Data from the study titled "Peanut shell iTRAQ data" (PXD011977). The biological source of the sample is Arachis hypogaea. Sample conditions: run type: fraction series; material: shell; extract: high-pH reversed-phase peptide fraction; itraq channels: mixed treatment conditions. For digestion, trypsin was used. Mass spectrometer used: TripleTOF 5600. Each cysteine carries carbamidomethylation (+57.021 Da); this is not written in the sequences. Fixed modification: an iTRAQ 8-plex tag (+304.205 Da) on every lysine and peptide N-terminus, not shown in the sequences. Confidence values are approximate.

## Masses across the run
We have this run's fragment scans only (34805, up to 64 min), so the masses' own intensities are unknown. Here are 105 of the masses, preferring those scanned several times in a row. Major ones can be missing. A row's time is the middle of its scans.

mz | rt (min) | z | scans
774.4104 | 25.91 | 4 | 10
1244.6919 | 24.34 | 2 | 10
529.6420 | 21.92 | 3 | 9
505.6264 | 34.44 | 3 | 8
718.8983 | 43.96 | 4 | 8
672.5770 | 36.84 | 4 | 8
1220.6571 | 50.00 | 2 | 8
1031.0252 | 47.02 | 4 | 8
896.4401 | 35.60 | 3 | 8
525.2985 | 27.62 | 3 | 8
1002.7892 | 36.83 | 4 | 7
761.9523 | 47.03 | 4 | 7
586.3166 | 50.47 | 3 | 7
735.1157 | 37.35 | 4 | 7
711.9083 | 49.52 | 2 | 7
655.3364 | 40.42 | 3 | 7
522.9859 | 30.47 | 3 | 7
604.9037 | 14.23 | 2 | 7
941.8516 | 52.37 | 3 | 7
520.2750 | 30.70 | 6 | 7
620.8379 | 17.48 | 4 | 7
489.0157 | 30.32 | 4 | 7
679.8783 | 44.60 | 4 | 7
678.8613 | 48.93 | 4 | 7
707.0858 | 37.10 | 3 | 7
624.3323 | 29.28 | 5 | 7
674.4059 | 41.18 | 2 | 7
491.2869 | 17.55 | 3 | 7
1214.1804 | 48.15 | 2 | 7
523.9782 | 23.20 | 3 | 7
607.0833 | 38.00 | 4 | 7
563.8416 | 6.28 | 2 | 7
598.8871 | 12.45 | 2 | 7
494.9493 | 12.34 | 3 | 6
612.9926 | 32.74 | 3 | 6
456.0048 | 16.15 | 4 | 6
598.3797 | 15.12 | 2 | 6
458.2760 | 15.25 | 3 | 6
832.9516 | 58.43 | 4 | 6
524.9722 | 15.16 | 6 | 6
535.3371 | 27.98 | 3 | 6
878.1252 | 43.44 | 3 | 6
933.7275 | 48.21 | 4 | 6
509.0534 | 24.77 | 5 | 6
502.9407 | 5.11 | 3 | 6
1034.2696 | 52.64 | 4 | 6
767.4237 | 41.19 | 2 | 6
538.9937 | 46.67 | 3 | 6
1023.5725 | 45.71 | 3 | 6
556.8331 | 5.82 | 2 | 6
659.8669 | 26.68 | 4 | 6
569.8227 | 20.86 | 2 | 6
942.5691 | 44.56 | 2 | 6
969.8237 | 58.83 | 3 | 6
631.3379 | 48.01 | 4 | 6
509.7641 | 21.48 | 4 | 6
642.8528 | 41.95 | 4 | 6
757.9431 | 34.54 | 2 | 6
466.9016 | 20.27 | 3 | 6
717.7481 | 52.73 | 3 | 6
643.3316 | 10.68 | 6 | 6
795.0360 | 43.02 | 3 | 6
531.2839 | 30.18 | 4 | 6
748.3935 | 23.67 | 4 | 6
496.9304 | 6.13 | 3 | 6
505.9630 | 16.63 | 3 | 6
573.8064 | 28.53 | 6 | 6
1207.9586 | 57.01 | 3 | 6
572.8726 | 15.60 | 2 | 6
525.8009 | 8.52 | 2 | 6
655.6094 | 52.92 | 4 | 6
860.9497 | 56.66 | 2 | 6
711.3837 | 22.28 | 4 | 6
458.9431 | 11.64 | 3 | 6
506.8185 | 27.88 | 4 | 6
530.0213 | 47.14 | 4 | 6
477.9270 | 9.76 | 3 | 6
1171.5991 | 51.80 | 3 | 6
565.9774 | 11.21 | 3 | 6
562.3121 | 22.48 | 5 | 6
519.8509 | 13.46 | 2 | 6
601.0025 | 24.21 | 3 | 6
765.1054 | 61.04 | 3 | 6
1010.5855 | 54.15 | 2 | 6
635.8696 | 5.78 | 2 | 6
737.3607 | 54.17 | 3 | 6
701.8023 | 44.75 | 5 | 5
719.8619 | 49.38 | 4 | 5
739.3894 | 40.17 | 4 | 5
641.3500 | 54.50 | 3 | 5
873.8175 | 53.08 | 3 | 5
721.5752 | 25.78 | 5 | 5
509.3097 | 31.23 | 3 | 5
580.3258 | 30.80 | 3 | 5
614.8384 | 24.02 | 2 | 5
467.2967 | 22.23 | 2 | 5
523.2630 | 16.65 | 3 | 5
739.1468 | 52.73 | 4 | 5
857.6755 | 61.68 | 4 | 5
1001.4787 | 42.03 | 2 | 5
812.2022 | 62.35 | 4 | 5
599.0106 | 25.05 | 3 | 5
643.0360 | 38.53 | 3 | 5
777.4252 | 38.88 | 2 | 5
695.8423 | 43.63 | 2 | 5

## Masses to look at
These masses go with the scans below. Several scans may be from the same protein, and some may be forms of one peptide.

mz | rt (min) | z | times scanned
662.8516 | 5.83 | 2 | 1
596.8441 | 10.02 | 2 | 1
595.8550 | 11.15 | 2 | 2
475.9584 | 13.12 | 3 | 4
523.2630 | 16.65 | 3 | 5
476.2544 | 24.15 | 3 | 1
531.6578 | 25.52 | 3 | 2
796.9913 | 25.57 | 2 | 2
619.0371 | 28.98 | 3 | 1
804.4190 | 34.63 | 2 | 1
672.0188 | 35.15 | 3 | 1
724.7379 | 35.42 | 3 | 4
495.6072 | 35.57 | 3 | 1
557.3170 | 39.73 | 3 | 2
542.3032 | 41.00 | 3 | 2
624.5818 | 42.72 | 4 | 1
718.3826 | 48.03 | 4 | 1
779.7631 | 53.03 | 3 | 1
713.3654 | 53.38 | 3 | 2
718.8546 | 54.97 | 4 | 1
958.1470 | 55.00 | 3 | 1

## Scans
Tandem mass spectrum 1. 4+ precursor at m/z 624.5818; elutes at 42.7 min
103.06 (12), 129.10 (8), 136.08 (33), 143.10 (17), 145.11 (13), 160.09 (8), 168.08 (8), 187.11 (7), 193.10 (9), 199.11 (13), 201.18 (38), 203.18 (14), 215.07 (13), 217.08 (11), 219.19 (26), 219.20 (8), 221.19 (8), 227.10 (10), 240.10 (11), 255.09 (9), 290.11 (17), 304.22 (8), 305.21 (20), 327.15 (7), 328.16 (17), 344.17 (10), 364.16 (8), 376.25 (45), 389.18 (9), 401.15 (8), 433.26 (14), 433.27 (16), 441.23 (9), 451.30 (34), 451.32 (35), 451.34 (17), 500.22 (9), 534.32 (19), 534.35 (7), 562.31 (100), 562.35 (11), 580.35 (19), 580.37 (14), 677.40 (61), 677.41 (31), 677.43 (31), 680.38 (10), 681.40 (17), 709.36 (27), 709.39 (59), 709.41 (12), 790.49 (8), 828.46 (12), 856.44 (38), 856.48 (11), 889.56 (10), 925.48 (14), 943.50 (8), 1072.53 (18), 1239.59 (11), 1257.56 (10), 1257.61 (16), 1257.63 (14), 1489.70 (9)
Fragment annotation: 451.32 (y1 +K), 580.37 (y2 +E), 677.41 (y3 +P), 790.49 (y4 +L), 889.56 (y5 +V), 376.25 (b1 +A), 433.27 (b2 +G), 562.31 (b3 +E), 709.39 (b4 +F), 856.44 (b5 +F), 943.50 (b6 +S), 1072.53 (b7 +E), 1257.61 (b9 +QG), 562.35 (y2-H2O), 925.48 (b6-H2O), 1239.59 (b9-H2O), 1489.70 (b11-H2O), 534.32 (a3), 828.46 (a5), 187.11 (internal-SV), 199.11 (internal-PE-CO), 227.10 (internal-PE), 136.08 (imm Y), 305.21 (cleaved tag)
Possible identities:
1. AGEFFSEQGYSVVLPEK, 99%

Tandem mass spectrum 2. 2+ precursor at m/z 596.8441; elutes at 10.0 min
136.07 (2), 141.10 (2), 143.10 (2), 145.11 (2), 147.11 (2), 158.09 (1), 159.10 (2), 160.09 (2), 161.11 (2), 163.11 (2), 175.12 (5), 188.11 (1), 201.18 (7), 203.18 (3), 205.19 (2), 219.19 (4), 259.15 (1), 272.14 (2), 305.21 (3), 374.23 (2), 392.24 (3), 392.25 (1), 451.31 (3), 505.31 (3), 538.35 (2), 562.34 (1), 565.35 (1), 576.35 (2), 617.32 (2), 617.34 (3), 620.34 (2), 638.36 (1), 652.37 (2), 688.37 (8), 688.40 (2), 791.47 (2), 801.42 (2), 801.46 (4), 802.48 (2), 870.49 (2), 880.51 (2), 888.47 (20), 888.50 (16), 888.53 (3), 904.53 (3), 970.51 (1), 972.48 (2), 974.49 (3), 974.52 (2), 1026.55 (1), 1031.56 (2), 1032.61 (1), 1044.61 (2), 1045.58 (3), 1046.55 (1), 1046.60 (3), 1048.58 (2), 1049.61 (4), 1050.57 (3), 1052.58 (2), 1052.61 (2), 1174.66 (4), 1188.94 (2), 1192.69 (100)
Fragment annotation: 175.12 (y1 +R), 617.34 (y5), 688.37 (y6 +A), 801.46 (y7 +I), 392.24 (b1 +S), 791.47 (b5), 904.53 (b6 +L), 158.09 (y1-NH3), 272.14 (y2-NH3), 1192.69 (parent)
Possible identities:
1. SIASQLNR, 90%

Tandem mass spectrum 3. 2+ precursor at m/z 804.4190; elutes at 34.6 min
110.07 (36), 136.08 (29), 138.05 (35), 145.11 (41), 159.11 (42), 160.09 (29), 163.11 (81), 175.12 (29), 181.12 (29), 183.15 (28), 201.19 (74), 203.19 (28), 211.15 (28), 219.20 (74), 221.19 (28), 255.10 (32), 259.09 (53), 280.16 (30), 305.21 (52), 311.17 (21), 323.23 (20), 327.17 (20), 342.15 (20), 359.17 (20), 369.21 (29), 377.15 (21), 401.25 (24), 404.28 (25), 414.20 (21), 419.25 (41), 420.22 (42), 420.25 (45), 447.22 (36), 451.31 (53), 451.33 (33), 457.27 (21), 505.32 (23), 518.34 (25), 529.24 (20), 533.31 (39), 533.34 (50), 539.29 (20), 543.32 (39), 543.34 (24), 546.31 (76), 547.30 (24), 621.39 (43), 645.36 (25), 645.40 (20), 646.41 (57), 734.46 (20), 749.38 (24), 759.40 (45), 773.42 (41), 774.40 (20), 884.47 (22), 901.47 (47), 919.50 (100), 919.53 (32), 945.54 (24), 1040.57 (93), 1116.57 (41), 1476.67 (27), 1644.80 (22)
Fragment annotation: none made
Possible identities: not identified

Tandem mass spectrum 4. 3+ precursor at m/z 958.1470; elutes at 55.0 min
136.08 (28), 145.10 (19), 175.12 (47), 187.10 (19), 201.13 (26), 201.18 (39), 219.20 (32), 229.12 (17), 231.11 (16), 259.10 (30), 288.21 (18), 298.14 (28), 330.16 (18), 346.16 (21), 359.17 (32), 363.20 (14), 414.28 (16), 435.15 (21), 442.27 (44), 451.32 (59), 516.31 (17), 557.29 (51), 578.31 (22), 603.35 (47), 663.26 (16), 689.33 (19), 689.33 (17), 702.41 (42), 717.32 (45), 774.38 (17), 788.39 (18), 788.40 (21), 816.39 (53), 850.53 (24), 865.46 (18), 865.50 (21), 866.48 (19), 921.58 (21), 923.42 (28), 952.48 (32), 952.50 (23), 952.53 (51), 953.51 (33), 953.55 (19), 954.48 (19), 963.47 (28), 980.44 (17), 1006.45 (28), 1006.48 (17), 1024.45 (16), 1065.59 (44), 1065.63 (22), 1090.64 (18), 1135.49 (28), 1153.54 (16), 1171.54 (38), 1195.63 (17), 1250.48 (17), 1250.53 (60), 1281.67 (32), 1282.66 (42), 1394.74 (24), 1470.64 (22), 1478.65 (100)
Fragment annotation: 175.12 (y1 +R), 288.21 (y2 +L), 516.31 (y4 +EV), 603.35 (y5 +S), 702.41 (y6 +V), 865.46 (y7 +Y), 952.50 (y8 +S), 1065.59 (y9 +I), 1281.67 (y11 +SE), 1394.74 (y12 +L), 442.27 (b1 +H), 557.29 (b2 +D), 717.32 (b3 +C), 359.17 (b3++), 816.39 (b4 +V), 963.47 (b5 +F), 1135.49 (b7 +GD), 1250.53 (b8 +D), 1478.65 (b10 +LD), 414.28 (a1), 689.33 (a3), 788.40 (a4), 952.48 (parent-NH3+++), 330.16 (internal-LSE), 435.15 (internal-FGDD), 136.08 (imm Y)
Possible identities:
1. HDCVFGDDLDLSEISYVSEVLR, 99%

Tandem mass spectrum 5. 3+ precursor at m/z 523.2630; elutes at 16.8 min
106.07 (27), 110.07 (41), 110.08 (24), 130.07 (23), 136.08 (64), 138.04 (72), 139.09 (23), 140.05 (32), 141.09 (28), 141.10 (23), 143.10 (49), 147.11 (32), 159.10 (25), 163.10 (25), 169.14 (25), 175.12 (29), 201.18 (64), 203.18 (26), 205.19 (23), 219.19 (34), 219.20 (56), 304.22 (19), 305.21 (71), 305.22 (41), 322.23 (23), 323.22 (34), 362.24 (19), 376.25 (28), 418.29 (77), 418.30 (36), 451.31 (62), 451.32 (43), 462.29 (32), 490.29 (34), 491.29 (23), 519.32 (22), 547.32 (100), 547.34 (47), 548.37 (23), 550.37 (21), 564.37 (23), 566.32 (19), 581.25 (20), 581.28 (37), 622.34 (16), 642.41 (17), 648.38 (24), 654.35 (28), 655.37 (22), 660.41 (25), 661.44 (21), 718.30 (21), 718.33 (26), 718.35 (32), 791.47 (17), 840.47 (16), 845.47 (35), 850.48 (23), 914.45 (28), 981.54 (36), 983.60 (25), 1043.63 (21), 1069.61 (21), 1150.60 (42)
Fragment annotation: 175.12 (y1 +R), 718.33 (y5), 914.45 (y7 +PV), 491.29 (b1 +W), 654.35 (b2 +Y), 850.48 (b4 +PV), 110.07 (imm H), 136.08 (imm Y), 305.21 (cleaved tag)
Possible identities:
1. WYPVHNYER, 90%

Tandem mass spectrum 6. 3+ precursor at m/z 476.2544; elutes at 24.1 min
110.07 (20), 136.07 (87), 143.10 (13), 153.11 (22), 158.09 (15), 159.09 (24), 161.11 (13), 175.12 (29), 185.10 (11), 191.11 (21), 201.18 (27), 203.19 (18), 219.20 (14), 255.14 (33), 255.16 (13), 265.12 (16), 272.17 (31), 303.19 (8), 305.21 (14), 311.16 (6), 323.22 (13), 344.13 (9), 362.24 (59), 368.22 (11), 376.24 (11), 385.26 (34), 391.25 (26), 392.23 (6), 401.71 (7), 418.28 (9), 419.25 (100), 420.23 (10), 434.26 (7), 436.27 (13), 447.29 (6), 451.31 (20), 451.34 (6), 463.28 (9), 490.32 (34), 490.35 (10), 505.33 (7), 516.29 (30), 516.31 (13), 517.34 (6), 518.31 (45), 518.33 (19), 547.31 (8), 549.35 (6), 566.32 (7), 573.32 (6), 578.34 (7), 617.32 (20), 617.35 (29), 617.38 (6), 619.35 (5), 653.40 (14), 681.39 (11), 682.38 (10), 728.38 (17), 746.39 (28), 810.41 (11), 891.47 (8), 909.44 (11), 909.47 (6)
Fragment annotation: 175.12 (y1 +R), 272.17 (y2 +P), 385.26 (y3 +L), 516.29 (y4 +M), 617.35 (y5 +T), 746.39 (y6 +E), 909.44 (y7 +Y), 362.24 (b1 +G), 419.25 (b2 +G), 518.31 (b3 +V), 681.39 (b4 +Y), 158.09 (y1-NH3), 255.14 (y2-NH3), 728.38 (y6-H2O), 391.25 (a2), 490.32 (a3), 653.40 (a4), 136.07 (imm Y), 305.21 (cleaved tag)
Possible identities:
1. GGVYETMLPR, 99%

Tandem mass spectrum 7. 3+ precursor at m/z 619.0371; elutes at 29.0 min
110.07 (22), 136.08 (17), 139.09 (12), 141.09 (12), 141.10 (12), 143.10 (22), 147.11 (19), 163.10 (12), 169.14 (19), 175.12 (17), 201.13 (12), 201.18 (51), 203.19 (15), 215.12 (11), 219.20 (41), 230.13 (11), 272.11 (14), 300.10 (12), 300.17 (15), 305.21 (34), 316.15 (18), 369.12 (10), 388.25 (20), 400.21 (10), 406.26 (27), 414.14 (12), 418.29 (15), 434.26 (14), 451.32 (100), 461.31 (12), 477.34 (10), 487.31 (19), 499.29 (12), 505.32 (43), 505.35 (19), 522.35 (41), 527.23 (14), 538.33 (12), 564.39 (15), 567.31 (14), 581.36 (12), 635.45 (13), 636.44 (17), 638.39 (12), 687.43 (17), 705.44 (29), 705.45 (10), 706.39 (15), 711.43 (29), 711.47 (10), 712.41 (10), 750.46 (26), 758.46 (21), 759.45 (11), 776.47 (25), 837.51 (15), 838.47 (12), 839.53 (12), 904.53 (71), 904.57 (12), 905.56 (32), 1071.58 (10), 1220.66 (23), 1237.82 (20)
Fragment annotation: 451.32 (y1 +K), 522.35 (y2 +A), 635.45 (y3 +I), 750.46 (y4 +D), 837.51 (y5 +S), 406.26 (b1 +T), 505.32 (b2 +V), 705.45 (b4 +IS), 776.47 (b5 +A), 904.53 (b6 +Q), 487.31 (b2-H2O), 687.43 (b4-H2O), 758.46 (b5-H2O), 305.21 (cleaved tag)
Possible identities:
1. TVISAQISDIAK selected as M+1, 98%

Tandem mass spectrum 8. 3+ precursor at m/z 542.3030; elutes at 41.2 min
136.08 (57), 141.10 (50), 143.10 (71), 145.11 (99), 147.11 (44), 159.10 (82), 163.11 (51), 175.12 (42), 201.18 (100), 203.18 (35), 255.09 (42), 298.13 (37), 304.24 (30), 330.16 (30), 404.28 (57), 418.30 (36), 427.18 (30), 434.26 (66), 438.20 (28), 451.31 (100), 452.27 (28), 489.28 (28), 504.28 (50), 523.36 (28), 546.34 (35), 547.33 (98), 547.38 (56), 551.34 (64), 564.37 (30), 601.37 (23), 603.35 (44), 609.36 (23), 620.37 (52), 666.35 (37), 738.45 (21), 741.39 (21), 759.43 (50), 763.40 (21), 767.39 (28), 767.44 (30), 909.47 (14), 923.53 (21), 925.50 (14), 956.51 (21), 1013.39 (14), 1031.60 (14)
Fragment annotation: 175.12 (y1 +R), 504.28 (y4 +TEV), 603.35 (y5 +V), 759.43 (y7 +GV), 404.28 (b1 +V), 551.34 (b2 +F), 767.44 (b4 +SE), 923.53 (b6 +VG), 620.37 (b3-H2O), 523.36 (a2)
Possible identities:
1. VFSEVGVVTEVR, 95%

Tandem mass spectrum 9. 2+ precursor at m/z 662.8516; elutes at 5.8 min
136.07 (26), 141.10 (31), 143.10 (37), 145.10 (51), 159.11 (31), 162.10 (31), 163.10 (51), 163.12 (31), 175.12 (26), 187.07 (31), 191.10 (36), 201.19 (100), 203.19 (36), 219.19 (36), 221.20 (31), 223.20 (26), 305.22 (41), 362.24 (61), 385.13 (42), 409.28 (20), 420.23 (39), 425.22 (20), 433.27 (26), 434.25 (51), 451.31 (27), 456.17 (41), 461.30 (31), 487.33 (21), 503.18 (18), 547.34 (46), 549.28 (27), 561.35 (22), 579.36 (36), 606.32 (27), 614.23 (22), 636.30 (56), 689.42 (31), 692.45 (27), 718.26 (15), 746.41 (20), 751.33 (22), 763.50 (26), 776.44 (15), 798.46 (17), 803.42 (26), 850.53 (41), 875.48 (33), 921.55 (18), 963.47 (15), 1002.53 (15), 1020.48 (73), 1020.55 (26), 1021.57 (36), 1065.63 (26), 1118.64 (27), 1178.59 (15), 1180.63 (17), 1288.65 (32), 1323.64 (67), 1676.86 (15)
Fragment annotation: 175.12 (y1 +R), 636.30 (y6), 751.33 (y7 +D), 963.47 (y9 +VI), 362.24 (b1 +G), 461.30 (b2 +V), 689.42 (b4 +ID), 875.48 (b6 +EG)
Possible identities:
1. GVIDEGTSSR, 85%

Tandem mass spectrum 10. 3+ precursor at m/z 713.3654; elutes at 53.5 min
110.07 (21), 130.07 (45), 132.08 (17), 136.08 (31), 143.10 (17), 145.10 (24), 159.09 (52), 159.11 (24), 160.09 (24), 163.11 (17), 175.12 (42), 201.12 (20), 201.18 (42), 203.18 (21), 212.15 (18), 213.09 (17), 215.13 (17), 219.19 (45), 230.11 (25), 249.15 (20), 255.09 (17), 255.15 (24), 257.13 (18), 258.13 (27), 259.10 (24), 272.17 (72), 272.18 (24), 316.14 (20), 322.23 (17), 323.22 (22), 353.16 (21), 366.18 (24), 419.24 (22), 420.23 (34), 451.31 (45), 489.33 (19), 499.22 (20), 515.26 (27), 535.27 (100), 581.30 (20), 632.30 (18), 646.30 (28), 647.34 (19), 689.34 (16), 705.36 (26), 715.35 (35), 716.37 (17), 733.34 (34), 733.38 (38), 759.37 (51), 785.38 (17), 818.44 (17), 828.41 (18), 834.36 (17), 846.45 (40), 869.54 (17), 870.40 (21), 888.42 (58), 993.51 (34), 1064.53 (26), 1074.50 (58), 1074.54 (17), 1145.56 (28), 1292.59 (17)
Fragment annotation: 175.12 (y1 +R), 272.17 (y2 +P), 515.26 (y4 +NE), 646.30 (y5 +M), 888.42 (y7 +EL), 1074.50 (y8 +W), 1145.56 (y9 +A), 1292.59 (y10 +F), 420.23 (b1 +D), 535.27 (b2 +D), 733.38 (b4 +PT), 846.45 (b5 +I), 993.51 (b6 +F), 255.15 (y2-NH3), 870.40 (y7-H2O), 715.35 (b4-H2O), 716.37 (internal-PTIFAW), 159.09 (imm W)
Possible identities:
1. DDPTIFAWELMNEPR, 90%

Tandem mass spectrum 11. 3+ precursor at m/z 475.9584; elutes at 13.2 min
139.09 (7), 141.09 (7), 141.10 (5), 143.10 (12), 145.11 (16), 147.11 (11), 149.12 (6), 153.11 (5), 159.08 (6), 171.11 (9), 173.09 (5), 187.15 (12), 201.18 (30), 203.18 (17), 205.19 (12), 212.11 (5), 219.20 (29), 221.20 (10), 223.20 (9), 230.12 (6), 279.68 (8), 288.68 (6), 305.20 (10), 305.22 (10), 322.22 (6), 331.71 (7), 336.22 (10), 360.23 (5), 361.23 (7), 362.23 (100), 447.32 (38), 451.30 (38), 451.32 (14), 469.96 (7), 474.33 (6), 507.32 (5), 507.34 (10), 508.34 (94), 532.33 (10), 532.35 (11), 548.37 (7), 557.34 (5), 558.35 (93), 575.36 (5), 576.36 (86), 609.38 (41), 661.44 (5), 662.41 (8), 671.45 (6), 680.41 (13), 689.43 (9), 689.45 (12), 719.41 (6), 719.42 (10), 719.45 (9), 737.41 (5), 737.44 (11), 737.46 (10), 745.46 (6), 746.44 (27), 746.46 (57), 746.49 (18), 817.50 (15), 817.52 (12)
Fragment annotation: 451.32 (y1 +K), 508.34 (y2 +G), 609.38 (y3 +T), 305.20 (y3++), 680.41 (y4 +A), 737.44 (y5 +G), 362.23 (b1 +G), 576.36 (b3 +IT), 689.45 (b4 +L), 746.46 (b5 +G), 817.52 (b6 +A), 662.41 (y4-H2O), 331.71 (y4-H2O++), 719.45 (y5-H2O), 558.35 (b3-H2O), 671.45 (b4-H2O), 447.32 (a2), 548.37 (a3), 469.96 (parent-H2O+++), 173.09 (internal-AT)
Possible identities:
1. GITLGATGK, 99%

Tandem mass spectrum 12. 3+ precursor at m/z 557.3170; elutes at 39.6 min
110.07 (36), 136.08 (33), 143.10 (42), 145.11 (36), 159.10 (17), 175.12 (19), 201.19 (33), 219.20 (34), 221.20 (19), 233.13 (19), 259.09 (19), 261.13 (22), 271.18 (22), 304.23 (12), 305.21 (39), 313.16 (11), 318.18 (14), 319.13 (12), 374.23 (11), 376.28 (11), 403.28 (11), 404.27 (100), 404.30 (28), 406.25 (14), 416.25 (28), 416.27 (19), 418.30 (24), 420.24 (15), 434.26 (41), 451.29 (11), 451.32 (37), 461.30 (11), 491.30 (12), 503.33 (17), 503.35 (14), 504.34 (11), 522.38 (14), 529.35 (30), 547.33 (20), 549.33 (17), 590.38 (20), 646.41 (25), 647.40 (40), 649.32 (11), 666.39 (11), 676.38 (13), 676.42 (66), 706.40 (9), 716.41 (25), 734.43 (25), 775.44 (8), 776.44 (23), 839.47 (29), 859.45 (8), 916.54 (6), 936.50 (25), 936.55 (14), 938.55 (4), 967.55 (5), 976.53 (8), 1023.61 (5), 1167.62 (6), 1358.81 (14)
Fragment annotation: 175.12 (y1 +R), 416.25 (y4 +GAI), 529.35 (y5 +L), 676.42 (y6 +F), 839.47 (y7 +Y), 420.24 (y7++), 1167.62 (y11), 503.35 (b2 +VV), 590.38 (b3 +S), 647.40 (b4 +G), 734.43 (b5 +S), 271.18 (y2-NH3), 716.41 (b5-H2O), 976.53 (b7-H2O), 376.28 (a1), 318.18 (internal-FLG), 136.08 (imm Y)
Possible identities:
1. VVSGSPYFLGAIR, 99%

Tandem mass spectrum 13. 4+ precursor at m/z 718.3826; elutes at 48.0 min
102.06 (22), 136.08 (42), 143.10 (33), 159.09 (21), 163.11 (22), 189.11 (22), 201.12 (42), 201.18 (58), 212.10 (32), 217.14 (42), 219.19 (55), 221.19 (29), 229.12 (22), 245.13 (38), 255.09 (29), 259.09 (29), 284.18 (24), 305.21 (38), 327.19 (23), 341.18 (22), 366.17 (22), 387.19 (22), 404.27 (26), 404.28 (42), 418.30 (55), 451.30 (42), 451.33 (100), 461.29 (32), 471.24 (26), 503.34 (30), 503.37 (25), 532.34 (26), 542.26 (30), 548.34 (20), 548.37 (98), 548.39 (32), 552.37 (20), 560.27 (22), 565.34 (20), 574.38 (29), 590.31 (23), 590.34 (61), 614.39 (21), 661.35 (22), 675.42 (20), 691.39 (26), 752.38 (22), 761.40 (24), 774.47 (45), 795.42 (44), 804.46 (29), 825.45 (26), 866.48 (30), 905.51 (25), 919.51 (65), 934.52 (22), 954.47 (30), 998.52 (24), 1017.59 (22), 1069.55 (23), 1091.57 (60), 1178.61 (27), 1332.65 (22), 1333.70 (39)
Fragment annotation: 451.33 (y1 +K), 548.37 (y2 +P), 866.48 (y5 +ASC), 404.28 (b1 +V), 590.34 (b3 +GE), 804.46 (b5 +VD), 1091.57 (b8 +ETG), 691.39 (y3-NH3), 1178.61 (y8-NH3), 761.40 (y11-NH3++), 825.45 (y12-NH3++)
Possible identities:
1. VGEVDETGLQPFVESLASCPK, 90%

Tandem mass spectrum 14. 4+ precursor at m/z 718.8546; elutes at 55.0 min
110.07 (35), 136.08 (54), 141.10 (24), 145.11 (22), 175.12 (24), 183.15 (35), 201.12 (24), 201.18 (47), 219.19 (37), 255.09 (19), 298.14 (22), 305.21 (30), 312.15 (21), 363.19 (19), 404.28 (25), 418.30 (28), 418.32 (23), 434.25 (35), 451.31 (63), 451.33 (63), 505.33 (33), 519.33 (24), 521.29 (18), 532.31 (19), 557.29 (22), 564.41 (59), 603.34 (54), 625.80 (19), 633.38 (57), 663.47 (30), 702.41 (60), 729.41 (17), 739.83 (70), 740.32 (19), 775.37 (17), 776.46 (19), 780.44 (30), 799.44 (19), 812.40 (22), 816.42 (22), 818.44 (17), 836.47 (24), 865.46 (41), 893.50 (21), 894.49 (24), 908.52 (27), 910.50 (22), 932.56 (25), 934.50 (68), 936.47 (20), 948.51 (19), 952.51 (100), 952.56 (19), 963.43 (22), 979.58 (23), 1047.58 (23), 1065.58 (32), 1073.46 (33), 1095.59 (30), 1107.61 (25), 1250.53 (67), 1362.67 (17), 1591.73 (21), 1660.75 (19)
The same neutral mass as scan 4, at another charge and at about the same time. Recurring here: that scan's b2, b8, y1, y5, y6, y7, y8 and y9.
Fragment annotation: 175.12 (y1 +R), 603.34 (y5), 702.41 (y6 +V), 865.46 (y7 +Y), 952.51 (y8 +S), 1065.58 (y9 +I), 557.29 (b2 +HD), 1250.53 (b8), 739.83 (b10++ +LD), 1591.73 (b11 +L), 934.50 (y8-H2O), 1047.58 (y9-H2O), 1660.75 (b12-H2O), 110.07 (imm H), 136.08 (imm Y)
Possible identities:
1. HDCVFGDDLDLSEISYVSEVLR, 90%

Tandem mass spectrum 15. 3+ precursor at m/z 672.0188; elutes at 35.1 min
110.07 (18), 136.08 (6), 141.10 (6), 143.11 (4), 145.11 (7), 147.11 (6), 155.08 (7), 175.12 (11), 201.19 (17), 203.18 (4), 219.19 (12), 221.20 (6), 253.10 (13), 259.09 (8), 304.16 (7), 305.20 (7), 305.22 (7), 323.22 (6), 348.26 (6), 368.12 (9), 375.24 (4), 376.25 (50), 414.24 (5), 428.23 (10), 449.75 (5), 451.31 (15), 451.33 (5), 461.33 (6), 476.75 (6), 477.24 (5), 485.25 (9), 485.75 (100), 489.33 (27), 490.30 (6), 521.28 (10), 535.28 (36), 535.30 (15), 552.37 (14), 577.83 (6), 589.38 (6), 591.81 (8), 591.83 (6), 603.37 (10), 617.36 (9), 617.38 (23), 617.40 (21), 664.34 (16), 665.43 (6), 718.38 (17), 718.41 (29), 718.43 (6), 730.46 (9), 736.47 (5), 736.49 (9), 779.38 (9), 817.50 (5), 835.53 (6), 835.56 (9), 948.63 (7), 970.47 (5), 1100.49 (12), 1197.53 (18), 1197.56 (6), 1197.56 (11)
Fragment annotation: 175.12 (y1 +R), 535.30 (y4 +NVF), 664.34 (y5 +E), 1100.49 (y9), 1197.56 (y10 +P), 376.25 (b1 +A), 489.33 (b2 +L), 617.40 (b3 +Q), 817.50 (b5 +IS), 348.26 (a1), 461.33 (a2), 136.08 (imm Y)
Possible identities:
1. ALQISPGTYDENVFR, 99%

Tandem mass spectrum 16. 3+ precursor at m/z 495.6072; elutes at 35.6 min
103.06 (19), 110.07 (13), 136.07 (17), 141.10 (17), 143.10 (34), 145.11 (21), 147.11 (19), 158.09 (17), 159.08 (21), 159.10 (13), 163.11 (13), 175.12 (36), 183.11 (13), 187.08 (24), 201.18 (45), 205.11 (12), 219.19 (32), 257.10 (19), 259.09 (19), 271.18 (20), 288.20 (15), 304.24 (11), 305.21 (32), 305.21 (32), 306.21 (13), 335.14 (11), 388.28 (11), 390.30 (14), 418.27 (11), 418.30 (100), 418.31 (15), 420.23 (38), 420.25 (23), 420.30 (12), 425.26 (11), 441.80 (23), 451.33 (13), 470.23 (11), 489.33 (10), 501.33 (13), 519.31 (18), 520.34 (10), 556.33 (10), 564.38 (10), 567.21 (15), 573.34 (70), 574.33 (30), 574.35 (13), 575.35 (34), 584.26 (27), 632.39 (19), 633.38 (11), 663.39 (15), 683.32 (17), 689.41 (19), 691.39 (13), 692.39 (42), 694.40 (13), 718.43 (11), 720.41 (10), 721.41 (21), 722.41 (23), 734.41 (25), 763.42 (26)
Fragment annotation: 175.12 (y1 +R), 584.26 (y4 +N(+0.98)MY), 683.32 (y5 +V), 420.23 (b1 +D), 519.31 (b2 +V), 632.39 (b3 +I), 689.41 (b4 +G), 158.09 (y1-NH3), 136.07 (imm Y), 305.21 (cleaved tag)
Possible identities:
1. DVIGLVN(+0.98)MYR, 95%

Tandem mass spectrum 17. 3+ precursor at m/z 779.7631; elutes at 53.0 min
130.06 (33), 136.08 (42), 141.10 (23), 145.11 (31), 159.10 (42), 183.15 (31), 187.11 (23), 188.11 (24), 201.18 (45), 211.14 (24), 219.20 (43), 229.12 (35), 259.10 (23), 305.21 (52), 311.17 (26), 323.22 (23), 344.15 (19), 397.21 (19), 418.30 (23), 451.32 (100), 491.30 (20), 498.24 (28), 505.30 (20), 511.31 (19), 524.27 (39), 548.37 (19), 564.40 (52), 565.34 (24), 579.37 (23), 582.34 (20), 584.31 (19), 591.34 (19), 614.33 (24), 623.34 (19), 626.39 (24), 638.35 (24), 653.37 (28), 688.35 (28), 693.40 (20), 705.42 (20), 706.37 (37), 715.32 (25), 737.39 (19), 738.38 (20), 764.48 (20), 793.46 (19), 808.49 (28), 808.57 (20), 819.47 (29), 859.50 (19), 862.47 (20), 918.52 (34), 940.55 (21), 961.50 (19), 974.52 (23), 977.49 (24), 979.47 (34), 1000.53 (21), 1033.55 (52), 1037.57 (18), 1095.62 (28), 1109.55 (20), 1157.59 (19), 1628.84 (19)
Fragment annotation: 451.32 (y1 +K), 564.40 (y2 +I), 491.30 (b1 +W), 706.37 (b3 +NT), 819.47 (b4 +I), 918.52 (b5 +V), 1033.55 (b6 +D), 305.21 (cleaved tag)
Possible identities:
1. WNTIVDPLNGDPFIK, 99%

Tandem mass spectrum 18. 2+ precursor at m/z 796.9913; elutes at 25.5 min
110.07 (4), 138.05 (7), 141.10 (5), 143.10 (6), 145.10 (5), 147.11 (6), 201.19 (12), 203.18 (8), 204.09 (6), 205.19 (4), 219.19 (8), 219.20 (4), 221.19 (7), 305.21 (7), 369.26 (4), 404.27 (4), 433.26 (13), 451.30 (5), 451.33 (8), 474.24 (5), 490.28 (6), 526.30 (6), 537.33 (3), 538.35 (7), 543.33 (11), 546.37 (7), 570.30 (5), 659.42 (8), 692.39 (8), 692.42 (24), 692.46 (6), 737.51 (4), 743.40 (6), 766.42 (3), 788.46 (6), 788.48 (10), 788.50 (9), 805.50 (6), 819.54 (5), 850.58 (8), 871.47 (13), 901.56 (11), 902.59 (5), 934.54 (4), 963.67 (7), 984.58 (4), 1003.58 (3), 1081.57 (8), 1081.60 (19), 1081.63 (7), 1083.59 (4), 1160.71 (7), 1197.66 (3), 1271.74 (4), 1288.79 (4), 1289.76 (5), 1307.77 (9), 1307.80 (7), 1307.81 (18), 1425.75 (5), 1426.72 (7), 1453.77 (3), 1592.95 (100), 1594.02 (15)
Fragment annotation: 538.35 (y2 +SK), 692.42 (y4 +PG), 805.50 (y5 +I), 934.54 (y6 +E), 1160.71 (y8 +LL), 659.42 (b3 +QLL), 788.48 (b4 +E), 901.56 (b5 +I), 305.21 (cleaved tag)
Possible identities:
1. QLLEIPGSK, 90%

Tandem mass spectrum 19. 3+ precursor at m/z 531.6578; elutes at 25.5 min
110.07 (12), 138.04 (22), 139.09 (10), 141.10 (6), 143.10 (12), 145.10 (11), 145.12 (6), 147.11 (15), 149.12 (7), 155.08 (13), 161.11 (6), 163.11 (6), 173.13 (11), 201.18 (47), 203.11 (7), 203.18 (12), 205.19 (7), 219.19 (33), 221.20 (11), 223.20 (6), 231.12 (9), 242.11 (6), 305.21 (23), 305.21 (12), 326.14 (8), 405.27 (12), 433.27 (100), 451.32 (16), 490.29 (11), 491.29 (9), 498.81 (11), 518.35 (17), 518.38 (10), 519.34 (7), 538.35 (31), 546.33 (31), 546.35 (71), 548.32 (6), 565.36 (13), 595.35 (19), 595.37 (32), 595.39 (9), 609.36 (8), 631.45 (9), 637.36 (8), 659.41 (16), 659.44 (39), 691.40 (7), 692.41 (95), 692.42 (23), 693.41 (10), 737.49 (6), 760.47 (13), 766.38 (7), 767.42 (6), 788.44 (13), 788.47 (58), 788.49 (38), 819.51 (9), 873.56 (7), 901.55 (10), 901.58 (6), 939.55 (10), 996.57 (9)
Same neutral mass as scan 18, at another charge and at about the same time. Recurring here: that scan's b3, y2 and y4.
Fragment annotation: 451.32 (y1 +K), 538.35 (y2 +S), 595.37 (y3 +G), 692.42 (y4 +P), 433.27 (b1 +Q), 546.35 (b2 +L), 659.44 (b3 +L), 518.35 (a2), 631.45 (a3), 242.11 (internal-PGS), 305.21 (cleaved tag)
Possible identities:
1. QLLEIPGSK, 99%

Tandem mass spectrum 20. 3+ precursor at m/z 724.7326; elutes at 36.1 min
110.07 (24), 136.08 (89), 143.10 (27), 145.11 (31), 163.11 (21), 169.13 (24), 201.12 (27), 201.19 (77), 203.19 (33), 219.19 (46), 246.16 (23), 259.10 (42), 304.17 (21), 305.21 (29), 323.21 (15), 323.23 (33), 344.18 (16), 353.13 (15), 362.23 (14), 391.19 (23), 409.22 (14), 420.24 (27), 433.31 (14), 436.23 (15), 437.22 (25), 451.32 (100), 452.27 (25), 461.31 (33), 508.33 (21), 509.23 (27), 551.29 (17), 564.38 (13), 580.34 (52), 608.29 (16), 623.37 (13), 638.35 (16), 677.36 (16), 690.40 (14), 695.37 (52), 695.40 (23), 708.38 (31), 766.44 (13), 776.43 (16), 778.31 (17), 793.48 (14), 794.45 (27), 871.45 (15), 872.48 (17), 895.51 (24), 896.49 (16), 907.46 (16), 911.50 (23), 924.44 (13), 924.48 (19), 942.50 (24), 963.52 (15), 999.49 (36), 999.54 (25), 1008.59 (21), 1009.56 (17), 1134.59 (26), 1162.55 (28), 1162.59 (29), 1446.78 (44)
Fragment annotation: 451.32 (y1 +K), 508.33 (y2 +G), 623.37 (y3 +N(+0.98)), 793.48 (y5 +GL), 420.24 (b1 +D), 638.35 (b3 +FA), 924.48 (b6 +TAN), 433.31 (y1-H2O), 246.16 (y2-NH3++), 794.45 (y14-H2O++), 907.46 (b6-NH3), 896.49 (a6), 305.21 (cleaved tag)
Possible identities:
1. DFATANLIGATGLN(+0.98)GK, 45%

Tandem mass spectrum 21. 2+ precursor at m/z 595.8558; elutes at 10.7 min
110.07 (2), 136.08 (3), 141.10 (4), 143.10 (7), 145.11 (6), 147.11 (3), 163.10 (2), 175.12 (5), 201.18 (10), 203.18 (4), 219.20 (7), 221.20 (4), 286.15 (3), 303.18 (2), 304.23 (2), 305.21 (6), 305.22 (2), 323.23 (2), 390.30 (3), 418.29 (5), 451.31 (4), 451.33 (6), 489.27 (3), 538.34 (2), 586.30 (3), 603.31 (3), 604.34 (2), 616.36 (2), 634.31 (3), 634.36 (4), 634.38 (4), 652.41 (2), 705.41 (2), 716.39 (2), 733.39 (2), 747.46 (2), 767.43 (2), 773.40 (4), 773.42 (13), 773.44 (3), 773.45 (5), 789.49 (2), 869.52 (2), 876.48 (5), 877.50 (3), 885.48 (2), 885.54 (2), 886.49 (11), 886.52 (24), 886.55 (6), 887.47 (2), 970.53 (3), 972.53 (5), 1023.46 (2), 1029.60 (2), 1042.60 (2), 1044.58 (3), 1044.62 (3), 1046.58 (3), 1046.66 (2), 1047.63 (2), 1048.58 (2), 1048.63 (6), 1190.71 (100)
Fragment annotation: 175.12 (y1 +R), 489.27 (y4 +SVQ), 603.31 (y5 +N), 716.39 (y6 +I), 773.42 (y7 +G), 418.29 (b1 +I), 789.49 (b5), 286.15 (y2-NH3), 586.30 (y5-NH3), 390.30 (a1), 1190.71 (parent), 305.21 (cleaved tag)
Possible identities:
1. IGINSVQR, 90%

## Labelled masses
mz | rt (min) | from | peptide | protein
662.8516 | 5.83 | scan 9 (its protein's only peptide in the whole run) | GVIDEGTSSR | Uncharacterized protein (A0A445C4J1) (rests on one peptide)
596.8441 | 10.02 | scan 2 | SIASQLNR | Succinate-semialdehyde dehydrogenase (A0A445CEU3)
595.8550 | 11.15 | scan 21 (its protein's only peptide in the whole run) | IGINSVQR | Protein HEAT INTOLERANT 4-like (A0A444ZXA3) (rests on one peptide)
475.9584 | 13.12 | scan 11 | GITLGATGK | Uncharacterized protein (A0A445D4P0)
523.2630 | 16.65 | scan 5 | WYPVHNYER | Uncharacterized protein (A0A445D4P0)
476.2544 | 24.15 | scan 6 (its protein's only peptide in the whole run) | GGVYETMLPR | GDSL esterase/lipase (A0A445CS62) (rests on one peptide)
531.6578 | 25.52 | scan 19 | QLLEIPGSK | Aldehyde dehydrogenase domain-containing protein (A0A445B037)
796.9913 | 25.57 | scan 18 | QLLEIPGSK | Aldehyde dehydrogenase domain-containing protein (A0A445B037)
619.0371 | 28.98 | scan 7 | TVISAQISDIAK selected as M+1 | Alpha-galactosidase (A0A444X0K5)
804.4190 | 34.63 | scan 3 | unassigned | -
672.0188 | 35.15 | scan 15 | ALQISPGTYDENVFR | mannan endo-1,4-beta-mannosidase (A0A444YJ38)
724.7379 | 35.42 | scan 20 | DFATANLIGATGLN(+0.98)GK (only a guess) | Alpha-galactosidase (A0A444X0K5), if the peptide is right
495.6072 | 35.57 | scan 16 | DVIGLVN(+0.98)MYR | Alpha-galactosidase (A0A444X0K5)
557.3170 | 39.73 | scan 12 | VVSGSPYFLGAIR | Uncharacterized protein (A0A445D4P0)
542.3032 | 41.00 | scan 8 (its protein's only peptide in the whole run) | VFSEVGVVTEVR | RRM domain-containing protein (A0A444XDJ1) (rests on one peptide)
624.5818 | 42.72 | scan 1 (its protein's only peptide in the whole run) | AGEFFSEQGYSVVLPEK | Long-chain-fatty-acid--CoA ligase (A0A444Z7I1) (rests on one peptide)
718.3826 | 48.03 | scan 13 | VGEVDETGLQPFVESLASCPK | Aldehyde dehydrogenase domain-containing protein (A0A445B037)
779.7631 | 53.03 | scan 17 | WNTIVDPLNGDPFIK | Aldehyde dehydrogenase domain-containing protein (A0A445B037)
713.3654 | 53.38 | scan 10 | DDPTIFAWELMNEPR | mannan endo-1,4-beta-mannosidase (A0A444YJ38)
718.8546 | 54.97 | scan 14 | HDCVFGDDLDLSEISYVSEVLR | Alpha-galactosidase (A0A444X0K5)
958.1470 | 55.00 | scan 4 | HDCVFGDDLDLSEISYVSEVLR | Alpha-galactosidase (A0A444X0K5)

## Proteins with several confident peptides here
- Scans 4, 7, 14 and 16: 3 peptides of Alpha-galactosidase (Ahy_B10g101837, A0A444X0K5). These scans cover residues 216-237, 260-269 and 588-599 of its 657 residues. Scan 20 may belong here too.
- Scans 5, 11 and 12: 3 peptides of Uncharacterized protein (Ahy_A05g023777, A0A445D4P0). These scans cover residues 31-61 of its 214 residues.
- Scans 10 and 15: 2 peptides of mannan endo-1,4-beta-mannosidase (Ahy_B06g080843, A0A444YJ38). These scans cover residues 111-125 and 207-221 of its 415 residues.
- Scans 13, 17, 18 and 19: 3 peptides of Aldehyde dehydrogenase domain-containing protein (Ahy_B01g056972, A0A445B037). These scans cover residues 64-99 and 385-393 of its 552 residues.